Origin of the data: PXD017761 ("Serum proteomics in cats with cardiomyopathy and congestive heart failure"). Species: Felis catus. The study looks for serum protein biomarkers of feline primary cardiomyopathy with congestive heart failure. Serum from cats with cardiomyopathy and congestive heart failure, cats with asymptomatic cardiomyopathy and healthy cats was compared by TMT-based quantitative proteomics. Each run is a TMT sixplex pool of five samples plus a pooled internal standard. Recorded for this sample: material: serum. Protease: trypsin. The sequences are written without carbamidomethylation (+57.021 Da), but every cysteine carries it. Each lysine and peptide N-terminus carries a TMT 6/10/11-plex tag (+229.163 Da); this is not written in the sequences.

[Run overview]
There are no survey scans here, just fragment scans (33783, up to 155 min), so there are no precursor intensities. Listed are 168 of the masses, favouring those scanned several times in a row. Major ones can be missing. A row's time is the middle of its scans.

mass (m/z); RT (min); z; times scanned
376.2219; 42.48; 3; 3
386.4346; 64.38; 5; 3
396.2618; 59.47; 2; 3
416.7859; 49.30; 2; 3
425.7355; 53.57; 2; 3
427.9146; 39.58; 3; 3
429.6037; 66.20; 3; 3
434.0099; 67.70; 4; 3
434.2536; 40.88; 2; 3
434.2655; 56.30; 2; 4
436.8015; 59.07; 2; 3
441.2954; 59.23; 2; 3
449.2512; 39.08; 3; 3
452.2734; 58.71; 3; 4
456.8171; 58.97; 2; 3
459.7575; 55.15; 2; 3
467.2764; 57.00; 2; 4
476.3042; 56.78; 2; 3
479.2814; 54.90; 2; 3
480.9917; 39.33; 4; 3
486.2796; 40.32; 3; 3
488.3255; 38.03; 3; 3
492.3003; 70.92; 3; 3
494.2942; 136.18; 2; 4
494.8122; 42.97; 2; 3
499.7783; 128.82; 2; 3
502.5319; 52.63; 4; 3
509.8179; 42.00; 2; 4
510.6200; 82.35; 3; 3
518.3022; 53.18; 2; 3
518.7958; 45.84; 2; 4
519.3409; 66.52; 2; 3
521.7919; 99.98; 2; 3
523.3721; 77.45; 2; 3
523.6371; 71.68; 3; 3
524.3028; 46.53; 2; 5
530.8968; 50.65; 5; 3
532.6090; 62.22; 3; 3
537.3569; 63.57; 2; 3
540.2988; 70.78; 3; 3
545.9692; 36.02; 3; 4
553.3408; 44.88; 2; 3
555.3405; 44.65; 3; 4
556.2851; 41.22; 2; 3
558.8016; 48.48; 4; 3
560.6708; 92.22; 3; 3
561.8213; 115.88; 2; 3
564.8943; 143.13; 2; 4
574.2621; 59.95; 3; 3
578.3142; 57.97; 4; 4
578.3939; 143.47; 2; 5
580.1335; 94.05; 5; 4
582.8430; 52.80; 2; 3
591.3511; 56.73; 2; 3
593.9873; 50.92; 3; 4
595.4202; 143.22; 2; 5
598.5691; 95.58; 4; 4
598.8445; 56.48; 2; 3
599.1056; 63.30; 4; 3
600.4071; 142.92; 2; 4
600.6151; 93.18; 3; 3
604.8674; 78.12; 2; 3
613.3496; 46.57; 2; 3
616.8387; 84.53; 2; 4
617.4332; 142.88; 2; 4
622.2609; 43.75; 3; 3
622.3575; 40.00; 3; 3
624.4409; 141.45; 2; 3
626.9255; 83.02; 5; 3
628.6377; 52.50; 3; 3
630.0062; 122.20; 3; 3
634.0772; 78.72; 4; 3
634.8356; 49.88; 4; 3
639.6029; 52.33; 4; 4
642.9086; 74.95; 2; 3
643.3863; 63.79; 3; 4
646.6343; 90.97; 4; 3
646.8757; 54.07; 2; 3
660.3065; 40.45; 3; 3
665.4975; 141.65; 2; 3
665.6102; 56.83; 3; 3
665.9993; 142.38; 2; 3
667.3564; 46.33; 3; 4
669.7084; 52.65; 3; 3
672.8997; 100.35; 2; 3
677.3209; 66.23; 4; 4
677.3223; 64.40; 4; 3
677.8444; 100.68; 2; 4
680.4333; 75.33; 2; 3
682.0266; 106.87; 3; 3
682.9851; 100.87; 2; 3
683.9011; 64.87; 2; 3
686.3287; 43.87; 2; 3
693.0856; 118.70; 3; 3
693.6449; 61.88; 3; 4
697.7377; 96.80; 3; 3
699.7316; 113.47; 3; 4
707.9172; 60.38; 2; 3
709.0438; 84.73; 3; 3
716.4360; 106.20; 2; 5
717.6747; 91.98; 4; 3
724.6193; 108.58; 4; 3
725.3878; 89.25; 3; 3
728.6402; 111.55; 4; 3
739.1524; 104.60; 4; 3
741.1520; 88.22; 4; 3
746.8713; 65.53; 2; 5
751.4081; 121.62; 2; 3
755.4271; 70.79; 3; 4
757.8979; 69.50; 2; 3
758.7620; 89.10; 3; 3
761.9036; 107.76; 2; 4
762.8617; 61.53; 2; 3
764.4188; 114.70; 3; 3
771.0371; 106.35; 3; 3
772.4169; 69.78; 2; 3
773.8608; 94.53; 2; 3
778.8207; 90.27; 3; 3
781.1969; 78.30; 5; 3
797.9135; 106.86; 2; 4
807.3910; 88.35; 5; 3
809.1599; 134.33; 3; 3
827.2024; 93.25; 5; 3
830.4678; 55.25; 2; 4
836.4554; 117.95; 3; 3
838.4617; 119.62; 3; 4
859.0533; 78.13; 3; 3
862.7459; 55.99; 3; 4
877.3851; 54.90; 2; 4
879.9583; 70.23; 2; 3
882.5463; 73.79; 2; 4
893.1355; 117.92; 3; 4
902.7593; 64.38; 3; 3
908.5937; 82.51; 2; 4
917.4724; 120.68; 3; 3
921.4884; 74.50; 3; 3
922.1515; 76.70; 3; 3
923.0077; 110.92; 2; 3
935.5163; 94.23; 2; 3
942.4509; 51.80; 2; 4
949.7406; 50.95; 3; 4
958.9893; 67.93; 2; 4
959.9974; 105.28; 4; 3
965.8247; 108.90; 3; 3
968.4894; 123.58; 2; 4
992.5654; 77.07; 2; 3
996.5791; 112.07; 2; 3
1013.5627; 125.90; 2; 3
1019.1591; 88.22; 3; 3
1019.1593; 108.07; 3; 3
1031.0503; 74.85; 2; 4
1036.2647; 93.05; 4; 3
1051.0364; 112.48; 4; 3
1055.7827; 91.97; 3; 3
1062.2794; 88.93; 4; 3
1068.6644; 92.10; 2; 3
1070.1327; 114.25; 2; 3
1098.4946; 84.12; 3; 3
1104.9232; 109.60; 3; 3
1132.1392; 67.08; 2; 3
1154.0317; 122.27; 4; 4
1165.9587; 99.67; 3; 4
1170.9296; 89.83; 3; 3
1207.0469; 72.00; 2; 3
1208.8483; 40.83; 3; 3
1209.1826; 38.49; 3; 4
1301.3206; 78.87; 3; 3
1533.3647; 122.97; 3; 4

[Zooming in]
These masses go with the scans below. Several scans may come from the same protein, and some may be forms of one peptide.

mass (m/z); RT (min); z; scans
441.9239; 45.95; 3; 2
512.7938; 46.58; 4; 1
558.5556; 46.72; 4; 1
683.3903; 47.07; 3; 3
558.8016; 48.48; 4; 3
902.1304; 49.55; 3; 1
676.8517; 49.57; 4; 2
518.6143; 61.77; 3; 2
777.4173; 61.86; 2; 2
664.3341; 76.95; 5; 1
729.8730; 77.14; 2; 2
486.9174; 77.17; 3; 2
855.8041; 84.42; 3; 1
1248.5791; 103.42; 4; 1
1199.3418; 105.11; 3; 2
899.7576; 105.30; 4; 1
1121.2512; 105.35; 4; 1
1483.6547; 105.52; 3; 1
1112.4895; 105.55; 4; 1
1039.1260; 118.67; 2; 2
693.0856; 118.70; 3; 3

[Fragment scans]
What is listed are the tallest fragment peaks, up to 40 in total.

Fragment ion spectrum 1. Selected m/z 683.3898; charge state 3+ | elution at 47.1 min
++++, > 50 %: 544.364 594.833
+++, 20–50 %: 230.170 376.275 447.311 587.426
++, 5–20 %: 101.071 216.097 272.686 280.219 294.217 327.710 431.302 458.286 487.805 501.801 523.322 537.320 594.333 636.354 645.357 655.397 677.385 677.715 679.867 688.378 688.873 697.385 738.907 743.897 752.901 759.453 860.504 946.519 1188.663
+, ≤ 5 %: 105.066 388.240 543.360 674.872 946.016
Candidates, best first: {"KPSGSSADTSQPAK": "99%"}
Ion assignments: 101.071 imm(Q), 216.097 int. SQ, 230.170 cleaved tag, 272.686 y3++, 294.217 b1++, 376.275 y1, 447.311 y2, 458.286 b5++, 501.801 b6++, 537.320 b7++, 544.364 y3, 587.426 b1, 594.833 b8++, 636.354 b9-H2O++, 645.357 b9++, 655.397 y4-NH3, 677.385 precursor-H2O+++, 677.715 precursor-NH3+++, 679.867 b10-H2O++, 688.873 b10++, 743.897 b11-H2O++, 752.901 b11++, 759.453 y5, 860.504 y6, 1188.663 b8

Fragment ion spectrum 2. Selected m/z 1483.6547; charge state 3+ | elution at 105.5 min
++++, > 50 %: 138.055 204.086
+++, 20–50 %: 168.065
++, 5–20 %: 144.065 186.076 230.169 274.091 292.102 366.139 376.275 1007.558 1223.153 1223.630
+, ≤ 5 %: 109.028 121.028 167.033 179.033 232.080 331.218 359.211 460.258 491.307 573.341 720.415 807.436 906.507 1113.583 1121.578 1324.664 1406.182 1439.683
Candidates, best first: {"ETLFSVTPGLN(HexNAc4Hex5NeuAc2)MTMDK at M+2": "90%"}
Ion assignments: 138.055 HexNAc fragment, 144.065 HexNAc fragment, 168.065 HexNAc-2H2O, 186.076 HexNAc-H2O, 204.086 HexNAc, 230.169 cleaved tag, 274.091 NeuAc-H2O, 292.102 NeuAc, 331.218 a1, 359.211 b1, 366.139 HexHexNAc, 376.275 y1, 460.258 b2, 491.307 y2, 573.341 b3, 720.415 b4, 807.436 b5, 906.507 b6, 1007.558 b7, 1121.578 Y0++, 1324.664 Y2++

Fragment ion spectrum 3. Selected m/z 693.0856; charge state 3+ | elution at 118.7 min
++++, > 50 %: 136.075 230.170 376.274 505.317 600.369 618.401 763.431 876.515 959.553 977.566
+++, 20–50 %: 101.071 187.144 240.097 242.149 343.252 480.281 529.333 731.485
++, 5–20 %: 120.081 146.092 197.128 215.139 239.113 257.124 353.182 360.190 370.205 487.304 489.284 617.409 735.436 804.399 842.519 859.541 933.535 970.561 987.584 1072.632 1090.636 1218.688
Candidates, best first: {"LWAYLTIQQLLEK": "99%"}
Ion assignments: 101.071 imm(Q), 136.075 imm(Y), 187.144 int. LT-CO, 197.128 int. LT-H2O, 215.139 int. LT, 230.170 cleaved tag, 242.149 int. IQ, 257.124 int. QQ, 343.252 b1, 370.205 int. IQQ, 376.274 y1, 487.304 y2-H2O, 505.317 y2, 529.333 b2, 600.369 b3, 618.401 y3, 731.485 y4, 735.436 a4, 763.431 b4, 842.519 y5-NH3, 859.541 y5, 876.515 b5, 959.553 b6-H2O, 977.566 b6, 1072.632 b7-H2O, 1090.636 b7

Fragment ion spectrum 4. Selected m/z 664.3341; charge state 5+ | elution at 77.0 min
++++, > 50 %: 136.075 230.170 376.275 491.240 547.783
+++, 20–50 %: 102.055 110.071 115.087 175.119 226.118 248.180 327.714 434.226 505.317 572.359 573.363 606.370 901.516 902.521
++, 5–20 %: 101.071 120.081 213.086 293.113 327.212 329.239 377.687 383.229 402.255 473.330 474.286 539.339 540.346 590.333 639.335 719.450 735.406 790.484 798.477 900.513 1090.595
Candidates, best first: {"HSQGPMNLLSDPDQGVEVTGQYETEK": "90%"}
Ion assignments: 101.071 imm(Q), 102.055 imm(E), 110.071 imm(H), 136.075 imm(Y), 230.170 cleaved tag, 376.275 y1, 491.240 b7++, 505.317 y2, 547.783 b8++, 606.370 y3, 639.335 b4, 735.406 y4

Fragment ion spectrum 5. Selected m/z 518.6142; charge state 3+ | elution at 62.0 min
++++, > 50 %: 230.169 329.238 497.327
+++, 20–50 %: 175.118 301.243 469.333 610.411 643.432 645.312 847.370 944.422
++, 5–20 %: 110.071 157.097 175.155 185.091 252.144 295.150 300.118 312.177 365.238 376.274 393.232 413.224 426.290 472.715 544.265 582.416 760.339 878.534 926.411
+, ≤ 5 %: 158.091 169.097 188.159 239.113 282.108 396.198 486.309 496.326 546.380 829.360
Candidates, best first: {"VPAIPSDTMTHR": "99%"}
Ion assignments: 110.071 imm(H), 157.097 int. PS-CO, 158.091 y1-NH3, 169.097 int. PA, 175.118 y1, 185.091 int. PS, 230.169 cleaved tag, 239.113 int. TH, 282.108 int. PSD-H2O, 295.150 y2-NH3, 300.118 int. PSD, 301.243 a1, 312.177 y2, 329.238 b1, 396.198 y3-NH3, 413.224 y3, 426.290 b2, 469.333 a3, 472.715 y8++, 497.327 b3, 544.265 y4, 582.416 a4, 610.411 b4, 645.312 y5, 760.339 y6, 829.360 y7-H2O, 847.370 y7, 926.411 y8-H2O, 944.422 y8

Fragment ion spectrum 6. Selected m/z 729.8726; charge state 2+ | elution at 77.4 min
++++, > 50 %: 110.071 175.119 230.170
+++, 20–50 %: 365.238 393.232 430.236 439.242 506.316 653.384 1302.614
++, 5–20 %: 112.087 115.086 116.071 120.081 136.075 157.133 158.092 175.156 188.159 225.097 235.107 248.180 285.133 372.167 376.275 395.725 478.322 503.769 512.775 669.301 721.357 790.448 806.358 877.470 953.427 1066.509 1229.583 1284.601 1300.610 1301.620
Candidates, best first: {"YIFHSFMER": "99%"}
Ion assignments: 110.071 imm(H), 112.087 imm(R-NH3), 120.081 imm(F), 136.075 imm(Y), 158.092 y1-NH3, 175.119 y1, 225.097 int. HS, 230.170 cleaved tag, 235.107 int. SF, 285.133 int. FH, 365.238 a1, 372.167 int. FHS, 393.232 b1, 395.725 b4++, 430.236 b5-H2O++, 439.242 b5++, 478.322 a2, 503.769 b6-H2O++, 506.316 b2, 512.775 b6++, 653.384 b3, 669.301 y5, 721.357 precursor-NH3++, 790.448 b4, 806.358 y6, 877.470 b5, 953.427 y7, 1066.509 y8

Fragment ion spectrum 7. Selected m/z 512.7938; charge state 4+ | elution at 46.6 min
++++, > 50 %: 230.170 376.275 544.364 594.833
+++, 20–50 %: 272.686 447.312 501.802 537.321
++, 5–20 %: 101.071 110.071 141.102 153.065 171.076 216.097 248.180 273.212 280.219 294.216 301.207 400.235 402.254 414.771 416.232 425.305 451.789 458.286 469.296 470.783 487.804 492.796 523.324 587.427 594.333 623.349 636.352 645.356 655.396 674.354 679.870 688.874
The same neutral mass as scan 1, at another charge and at about the same time. Recurring here: scan 1's b7++, b8++, b9++, b10++, y1, y2, y3 and y3++.
Candidates, best first: {"KPSGSSADTSQPAK": "99%"}
Ion assignments: 101.071 imm(Q), 216.097 int. SQ, 230.170 cleaved tag, 272.686 y3++, 294.216 b1++, 376.275 y1, 414.771 b4++, 447.312 y2, 458.286 b5++, 492.796 b6-H2O++, 501.802 b6++, 537.321 b7++, 544.364 y3, 587.427 b1, 594.833 b8++, 636.352 b9-H2O++, 645.356 b9++, 655.396 y4-NH3, 679.870 b10-H2O++, 688.874 b10++

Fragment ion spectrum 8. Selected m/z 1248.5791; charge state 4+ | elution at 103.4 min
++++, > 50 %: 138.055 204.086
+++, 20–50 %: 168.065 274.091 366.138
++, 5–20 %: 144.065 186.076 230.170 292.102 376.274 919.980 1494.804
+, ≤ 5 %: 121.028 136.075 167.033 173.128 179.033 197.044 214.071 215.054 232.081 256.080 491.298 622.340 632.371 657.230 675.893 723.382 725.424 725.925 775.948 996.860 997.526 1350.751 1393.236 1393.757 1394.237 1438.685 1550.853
Candidates, best first: unidentified

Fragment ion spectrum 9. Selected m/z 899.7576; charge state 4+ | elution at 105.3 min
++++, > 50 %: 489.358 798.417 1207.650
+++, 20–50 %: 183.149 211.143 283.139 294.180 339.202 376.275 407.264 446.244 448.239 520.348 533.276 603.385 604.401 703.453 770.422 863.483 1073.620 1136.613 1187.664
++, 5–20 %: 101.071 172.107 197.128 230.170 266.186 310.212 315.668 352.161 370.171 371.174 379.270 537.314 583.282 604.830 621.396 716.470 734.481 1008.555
Candidates, best first: {"TDSPPAPIQAPPVILTLPGQSVNPLCVDIK": "90%"}
Ion assignments: 101.071 imm(Q), 183.149 int. PI-CO, 197.128 int. PV, 211.143 int. PI, 230.170 cleaved tag, 283.139 int. PGQ, 294.180 y3-NH3++, 310.212 int. PVI, 339.202 int. PIQ, 370.171 int. PGQS, 371.174 int. PLC, 376.275 y1, 407.264 int. PPVI, 446.244 b2, 489.358 y2, 520.348 int. PPVIL, 533.276 b3, 537.314 y7++, 583.282 int. PGQSVN, 621.396 int. PPVILT, 703.453 y4, 770.422 a6, 798.417 b6, 863.483 y5, 1008.555 b8, 1073.620 y7, 1136.613 b9, 1187.664 y8, 1207.650 b10

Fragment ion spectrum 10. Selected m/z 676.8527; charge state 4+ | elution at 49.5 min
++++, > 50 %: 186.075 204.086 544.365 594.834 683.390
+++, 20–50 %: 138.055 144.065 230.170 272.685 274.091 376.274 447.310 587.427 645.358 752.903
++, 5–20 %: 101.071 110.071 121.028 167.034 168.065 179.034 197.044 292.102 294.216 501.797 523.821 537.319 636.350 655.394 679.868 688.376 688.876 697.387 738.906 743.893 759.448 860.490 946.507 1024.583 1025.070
Candidates, best first: {"KPSGSSADTSQPAK plus O-linked sugar of composition HexNAc1Hex1NeuAc1 (+656.228 Da), site not determined": "90%"}
Ion assignments: 101.071 imm(Q), 138.055 HexNAc fragment, 144.065 HexNAc fragment, 168.065 HexNAc-2H2O, 186.075 HexNAc-H2O, 204.086 HexNAc, 230.170 cleaved tag, 272.685 y3++, 274.091 NeuAc-H2O, 292.102 NeuAc, 294.216 b1++, 376.274 y1, 447.310 y2, 501.797 b6++, 537.319 b7++, 544.365 y3, 587.427 b1, 594.834 b8++, 636.350 b9-H2O++, 645.358 b9++, 655.394 y4-NH3, 679.868 b10-H2O++, 683.390 Y0+++, 688.876 b10++, 743.893 b11-H2O++, 752.903 b11++, 759.448 y5, 860.490 y6, 1024.583 Y0++

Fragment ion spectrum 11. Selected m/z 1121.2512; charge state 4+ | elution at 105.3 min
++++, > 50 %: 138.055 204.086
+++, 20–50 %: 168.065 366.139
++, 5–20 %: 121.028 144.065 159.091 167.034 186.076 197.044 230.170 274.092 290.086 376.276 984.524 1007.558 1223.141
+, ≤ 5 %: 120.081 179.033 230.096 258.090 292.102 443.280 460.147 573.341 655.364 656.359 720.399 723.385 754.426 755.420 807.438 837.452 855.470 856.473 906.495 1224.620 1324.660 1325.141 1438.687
Candidates, best first: {"ETLFSVTPGLNMTMDK plus an N-glycan near 2239 Da; its composition is open, taking the precursor as the M+1 isotope peak": "90%"}
Ion assignments: 120.081 imm(F), 138.055 HexNAc fragment, 144.065 HexNAc fragment, 168.065 HexNAc-2H2O, 186.076 HexNAc-H2O, 204.086 HexNAc, 230.170 cleaved tag, 366.139 HexHexNAc, 376.276 y1, 573.341 b3, 720.399 b4, 723.385 y4, 807.438 b5, 1007.558 b7, 1223.141 Y1++, 1324.660 Y2++

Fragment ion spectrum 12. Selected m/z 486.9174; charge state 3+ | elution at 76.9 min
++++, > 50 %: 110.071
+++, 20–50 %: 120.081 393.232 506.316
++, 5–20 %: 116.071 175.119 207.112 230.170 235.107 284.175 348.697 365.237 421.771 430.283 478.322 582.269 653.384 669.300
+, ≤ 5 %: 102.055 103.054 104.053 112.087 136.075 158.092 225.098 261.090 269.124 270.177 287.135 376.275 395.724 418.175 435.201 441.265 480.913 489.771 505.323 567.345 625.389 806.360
The same neutral mass as scan 6, at another charge. Shared peaks include scan 6's b1, b2, b3, b4++, y1, y5 and y6.
Candidates, best first: {"YIFHSFMER": "99%"}
Ion assignments: 102.055 imm(E), 104.053 imm(M), 110.071 imm(H), 112.087 imm(R-NH3), 120.081 imm(F), 136.075 imm(Y), 158.092 y1-NH3, 175.119 y1, 207.112 int. SF-CO, 225.098 int. HS, 230.170 cleaved tag, 235.107 int. SF, 261.090 int. ME, 287.135 y2-NH3, 365.237 a1, 393.232 b1, 395.724 b4++, 418.175 y3-NH3, 435.201 y3, 478.322 a2, 480.913 precursor-H2O+++, 506.316 b2, 582.269 y4, 625.389 a3, 653.384 b3, 669.300 y5, 806.360 y6

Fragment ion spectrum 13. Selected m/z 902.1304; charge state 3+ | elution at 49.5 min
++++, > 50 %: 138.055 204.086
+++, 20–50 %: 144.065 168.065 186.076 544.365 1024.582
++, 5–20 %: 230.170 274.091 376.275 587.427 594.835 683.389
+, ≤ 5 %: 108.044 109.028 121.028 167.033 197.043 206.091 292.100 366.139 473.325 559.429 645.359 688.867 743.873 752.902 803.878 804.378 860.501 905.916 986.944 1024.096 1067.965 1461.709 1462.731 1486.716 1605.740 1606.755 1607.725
Candidates, best first: {"KPSGSSADTSQPAK, carrying O-linked sugar of composition HexNAc1Hex1NeuAc1 (+656.228 Da) at an undetermined site": "90%"}
Ion assignments: 138.055 HexNAc fragment, 144.065 HexNAc fragment, 168.065 HexNAc-2H2O, 186.076 HexNAc-H2O, 204.086 HexNAc, 230.170 cleaved tag, 274.091 NeuAc-H2O, 292.100 NeuAc, 366.139 HexHexNAc, 376.275 y1, 544.365 y3, 559.429 a1, 587.427 b1, 594.835 b8++, 645.359 b9++, 683.389 Y0+++, 688.867 b10++, 752.902 b11++, 860.501 y6, 1024.582 Y0++

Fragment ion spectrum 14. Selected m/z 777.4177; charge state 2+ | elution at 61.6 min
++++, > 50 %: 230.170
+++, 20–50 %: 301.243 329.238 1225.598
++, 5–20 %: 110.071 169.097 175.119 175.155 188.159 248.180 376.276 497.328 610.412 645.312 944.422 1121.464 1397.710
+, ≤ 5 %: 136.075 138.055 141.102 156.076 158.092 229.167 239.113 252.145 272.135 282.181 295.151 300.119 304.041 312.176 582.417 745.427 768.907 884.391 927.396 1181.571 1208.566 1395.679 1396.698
Same neutral mass as scan 5, at another charge and at about the same time. The peaks in common include scan 5's b1, b3, b4, y1, y2, y5 and y8.
Candidates, best first: {"VPAIPSDTMTHR": "99%"}
Ion assignments: 110.071 imm(H), 141.102 int. PA-CO, 158.092 y1-NH3, 169.097 int. PA, 175.119 y1, 230.170 cleaved tag, 239.113 int. TH, 282.181 int. PAI, 295.151 y2-NH3, 300.119 int. PSD, 301.243 a1, 312.176 y2, 329.238 b1, 497.328 b3, 582.417 a4, 610.412 b4, 645.312 y5, 768.907 precursor-NH3++, 927.396 y8-NH3, 944.422 y8, 1208.566 y11-NH3, 1225.598 y11

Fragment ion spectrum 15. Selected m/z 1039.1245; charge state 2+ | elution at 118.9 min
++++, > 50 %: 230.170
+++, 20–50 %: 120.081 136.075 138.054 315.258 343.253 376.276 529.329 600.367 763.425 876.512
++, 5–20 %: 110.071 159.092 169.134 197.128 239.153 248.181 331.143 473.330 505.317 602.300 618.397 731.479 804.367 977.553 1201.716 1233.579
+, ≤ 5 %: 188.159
Same neutral mass as scan 3, at another charge and at about the same time. Shared peaks include that scan's b3, b4, b5, b6, y1, y2, y3 and y4.
Candidates, best first: {"LWAYLTIQQLLEK": "99%"}
Ion assignments: 136.075 imm(Y), 159.092 imm(W), 230.170 cleaved tag, 315.258 a1, 343.253 b1, 376.276 y1, 505.317 y2, 529.329 b2, 600.367 b3, 618.397 y3, 731.479 y4, 763.425 b4, 876.512 b5, 977.553 b6, 1201.716 y8

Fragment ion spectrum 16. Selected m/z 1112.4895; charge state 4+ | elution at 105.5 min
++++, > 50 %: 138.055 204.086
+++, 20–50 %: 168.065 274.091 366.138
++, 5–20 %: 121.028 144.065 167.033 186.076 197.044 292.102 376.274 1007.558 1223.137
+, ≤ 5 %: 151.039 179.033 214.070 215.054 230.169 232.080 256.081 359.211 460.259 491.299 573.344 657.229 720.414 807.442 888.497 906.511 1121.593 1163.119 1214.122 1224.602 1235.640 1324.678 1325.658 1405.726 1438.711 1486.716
Candidates, best first: {"ETLFSVTPGLN(HexNAc4Hex5NeuAc2)MTMDK": "90%"}
Ion assignments: 138.055 HexNAc fragment, 144.065 HexNAc fragment, 168.065 HexNAc-2H2O, 186.076 HexNAc-H2O, 204.086 HexNAc, 230.169 cleaved tag, 274.091 NeuAc-H2O, 292.102 NeuAc, 359.211 b1, 366.138 HexHexNAc, 376.274 y1, 460.259 b2, 491.299 y2, 573.344 b3, 657.229 HexHexNAcNeuAc, 720.414 b4, 807.442 b5, 888.497 b6-H2O, 906.511 b6, 1007.558 b7, 1121.593 Y0++, 1223.137 Y1++, 1235.640 y9, 1324.678 Y2++, 1486.716 Y4++

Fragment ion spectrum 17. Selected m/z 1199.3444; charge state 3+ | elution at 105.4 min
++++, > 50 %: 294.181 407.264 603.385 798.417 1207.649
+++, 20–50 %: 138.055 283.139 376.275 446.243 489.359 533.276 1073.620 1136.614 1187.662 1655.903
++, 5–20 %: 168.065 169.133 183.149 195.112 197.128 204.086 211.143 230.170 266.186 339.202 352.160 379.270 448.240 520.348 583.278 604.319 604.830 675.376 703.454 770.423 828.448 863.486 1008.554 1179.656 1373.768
The same neutral mass as scan 9, at another charge and at about the same time. Recurring here: that scan's b9, b10, y1, y2, y4, y5, y7 and y8.
Candidates, best first: {"TDSPPAPIQAPPVILTLPGQSVNPLCVDIK": "90%"}
Ion assignments: 169.133 int. PV-CO, 183.149 int. PI-CO, 195.112 int. PP, 197.128 int. PV, 211.143 int. PI, 230.170 cleaved tag, 283.139 int. PGQ, 294.181 y3-NH3++, 339.202 int. PIQ, 376.275 y1, 407.264 int. PPVI, 446.243 b2, 489.359 y2, 520.348 int. PPVIL, 533.276 b3, 583.278 int. PGQSVN, 703.454 y4, 770.423 a6, 798.417 b6, 828.448 y13++, 863.486 y5, 1008.554 b8, 1073.620 y7, 1136.614 b9, 1179.656 a10, 1187.662 y8, 1207.649 b10, 1373.768 y10, 1655.903 y13

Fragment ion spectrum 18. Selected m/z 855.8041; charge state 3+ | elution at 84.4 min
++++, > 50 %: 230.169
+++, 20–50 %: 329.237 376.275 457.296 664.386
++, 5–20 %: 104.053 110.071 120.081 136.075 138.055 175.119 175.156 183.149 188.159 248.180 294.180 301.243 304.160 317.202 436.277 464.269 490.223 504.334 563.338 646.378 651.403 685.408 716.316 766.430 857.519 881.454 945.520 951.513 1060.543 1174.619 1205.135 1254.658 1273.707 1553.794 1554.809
Candidates, best first: {"SFVTPLTSMVVTKPEGEER": "99%"}
Ion assignments: 104.053 imm(M), 120.081 imm(F), 175.119 y1, 230.169 cleaved tag, 304.160 y2, 317.202 b1, 436.277 a2, 464.269 b2, 490.223 y4, 563.338 b3, 646.378 b4-H2O, 664.386 b4, 685.408 int. TKPE, 716.316 y6, 951.513 y15++, 1174.619 y8, 1273.707 y9

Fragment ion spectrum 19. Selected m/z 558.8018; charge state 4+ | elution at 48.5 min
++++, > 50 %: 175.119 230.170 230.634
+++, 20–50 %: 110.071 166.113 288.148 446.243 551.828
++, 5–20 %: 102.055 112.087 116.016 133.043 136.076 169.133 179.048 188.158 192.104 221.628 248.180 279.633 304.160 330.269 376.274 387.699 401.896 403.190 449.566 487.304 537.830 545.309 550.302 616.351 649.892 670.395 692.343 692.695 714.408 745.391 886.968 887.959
Candidates, best first: {"SEVAEKPVETEN(deam)ERR": "99%"}
Ion assignments: 102.055 imm(E), 112.087 imm(R-NH3), 166.113 y2++, 175.119 y1, 221.628 y3-H2O++, 230.170 cleaved tag, 230.634 y3++, 279.633 y4-NH3++, 288.148 y4++, 403.190 y6++, 446.243 b2, 487.304 int. EK, 545.309 b3, 551.828 b6++, 616.351 b4, 649.892 b8++, 714.408 b9++, 745.391 b5, 886.968 b12++

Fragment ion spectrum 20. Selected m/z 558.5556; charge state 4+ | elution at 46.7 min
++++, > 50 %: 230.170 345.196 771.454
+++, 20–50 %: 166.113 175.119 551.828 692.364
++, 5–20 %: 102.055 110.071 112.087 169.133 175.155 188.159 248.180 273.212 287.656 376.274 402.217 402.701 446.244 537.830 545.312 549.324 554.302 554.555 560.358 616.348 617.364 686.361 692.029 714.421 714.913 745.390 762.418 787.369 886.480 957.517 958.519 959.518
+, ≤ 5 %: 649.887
Against scan 19, this peptide measures about 0.98 Da lighter. The peaks in common include scan 19's b2, b3, b4, b5, b6++, b8++, y1 and y2++. Shifted by that mass, divided by the ion's charge: scan 19's b12++ to 886.480, y4++ to 287.656, y6++ to 402.701.
Candidates, best first: {"SEVAEKPVETENERR": "99%"}
Ion assignments: 102.055 imm(E), 112.087 imm(R-NH3), 166.113 y2++, 175.119 y1, 230.170 cleaved tag, 287.656 y4++, 402.701 y6++, 446.244 b2, 545.312 b3, 551.828 b6++, 554.302 precursor-NH3++++, 554.555 precursor-NH3++++ M+1, 616.348 b4, 649.887 b8++, 686.361 b14+++, 745.390 b5, 787.369 y6-NH3, 886.480 b12++

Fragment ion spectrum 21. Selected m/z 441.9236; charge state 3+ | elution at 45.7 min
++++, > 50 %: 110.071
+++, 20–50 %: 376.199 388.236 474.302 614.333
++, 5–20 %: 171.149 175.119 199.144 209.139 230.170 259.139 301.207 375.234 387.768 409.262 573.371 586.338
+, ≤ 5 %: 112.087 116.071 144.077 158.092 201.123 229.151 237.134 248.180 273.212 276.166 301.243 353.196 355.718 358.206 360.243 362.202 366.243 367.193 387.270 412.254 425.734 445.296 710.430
Candidates, best first: {"ASPEHVVVTR": "99%"}
Ion assignments: 110.071 imm(H), 112.087 imm(R-NH3), 158.092 y1-NH3, 171.149 int. VV-CO, 175.119 y1, 199.144 int. VV, 201.123 int. VT, 209.139 int. HV-CO, 230.170 cleaved tag, 237.134 int. HV, 259.139 y2-NH3, 273.212 a1, 276.166 y2, 301.207 b1, 355.718 y6++, 358.206 y3-NH3, 360.243 a2, 367.193 b5-H2O++, 375.234 y3, 376.199 b5++, 388.236 b2, 425.734 b6++, 474.302 y4, 573.371 y5, 586.338 a4, 614.333 b4, 710.430 y6

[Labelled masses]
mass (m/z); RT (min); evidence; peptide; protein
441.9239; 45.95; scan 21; ASPEHVVVTR; ITIH4
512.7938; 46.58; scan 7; KPSGSSADTSQPAK; ITIH4
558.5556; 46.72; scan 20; SEVAEKPVETENERR; ITIH4
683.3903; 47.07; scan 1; KPSGSSADTSQPAK; ITIH4
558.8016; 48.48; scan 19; SEVAEKPVETEN(deam)ERR; ITIH4
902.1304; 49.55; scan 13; KPSGSSADTSQPAK with O-linked sugar of composition HexNAc1Hex1NeuAc1 (+656.228 Da); the site is not settled; ITIH4
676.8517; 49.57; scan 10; KPSGSSADTSQPAK with O-linked sugar of composition HexNAc1Hex1NeuAc1 (+656.228 Da) (unlocalised); ITIH4
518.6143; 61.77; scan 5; VPAIPSDTMTHR; ITIH4
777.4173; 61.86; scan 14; VPAIPSDTMTHR; ITIH4
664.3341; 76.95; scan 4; HSQGPMNLLSDPDQGVEVTGQYETEK; ITIH4
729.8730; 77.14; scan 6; YIFHSFMER; ITIH4
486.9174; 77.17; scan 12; YIFHSFMER; ITIH4
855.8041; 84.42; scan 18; SFVTPLTSMVVTKPEGEER; ITIH4
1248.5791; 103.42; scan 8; unknown; -
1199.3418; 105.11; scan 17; TDSPPAPIQAPPVILTLPGQSVNPLCVDIK; ITIH4
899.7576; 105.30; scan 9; TDSPPAPIQAPPVILTLPGQSVNPLCVDIK; ITIH4
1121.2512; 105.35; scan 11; ETLFSVTPGLNMTMDK carrying about 2239 Da of N-glycan of unsettled composition, taking the precursor as the M+1 isotope peak; ITIH4
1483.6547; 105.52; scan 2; ETLFSVTPGLN(HexNAc4Hex5NeuAc2)MTMDK at M+2; ITIH4
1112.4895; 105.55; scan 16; ETLFSVTPGLN(HexNAc4Hex5NeuAc2)MTMDK; ITIH4
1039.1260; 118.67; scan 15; LWAYLTIQQLLEK; ITIH4
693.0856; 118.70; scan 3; LWAYLTIQQLLEK; ITIH4

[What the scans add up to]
- Scans 1, 2, 3, 4, 5, 6, 7, 9, 10, 11, 12, 13, 14, 15, 16, 17, 18, 19, 20 and 21: 10 peptides of Inter-alpha-trypsin inhibitor heavy chain 4 (ITIH4, A0ABI7XZM6). These scans cover residues 592-613, 637-670, 750-761, 766-835, 854-863 and 874-889 of its 988 residues.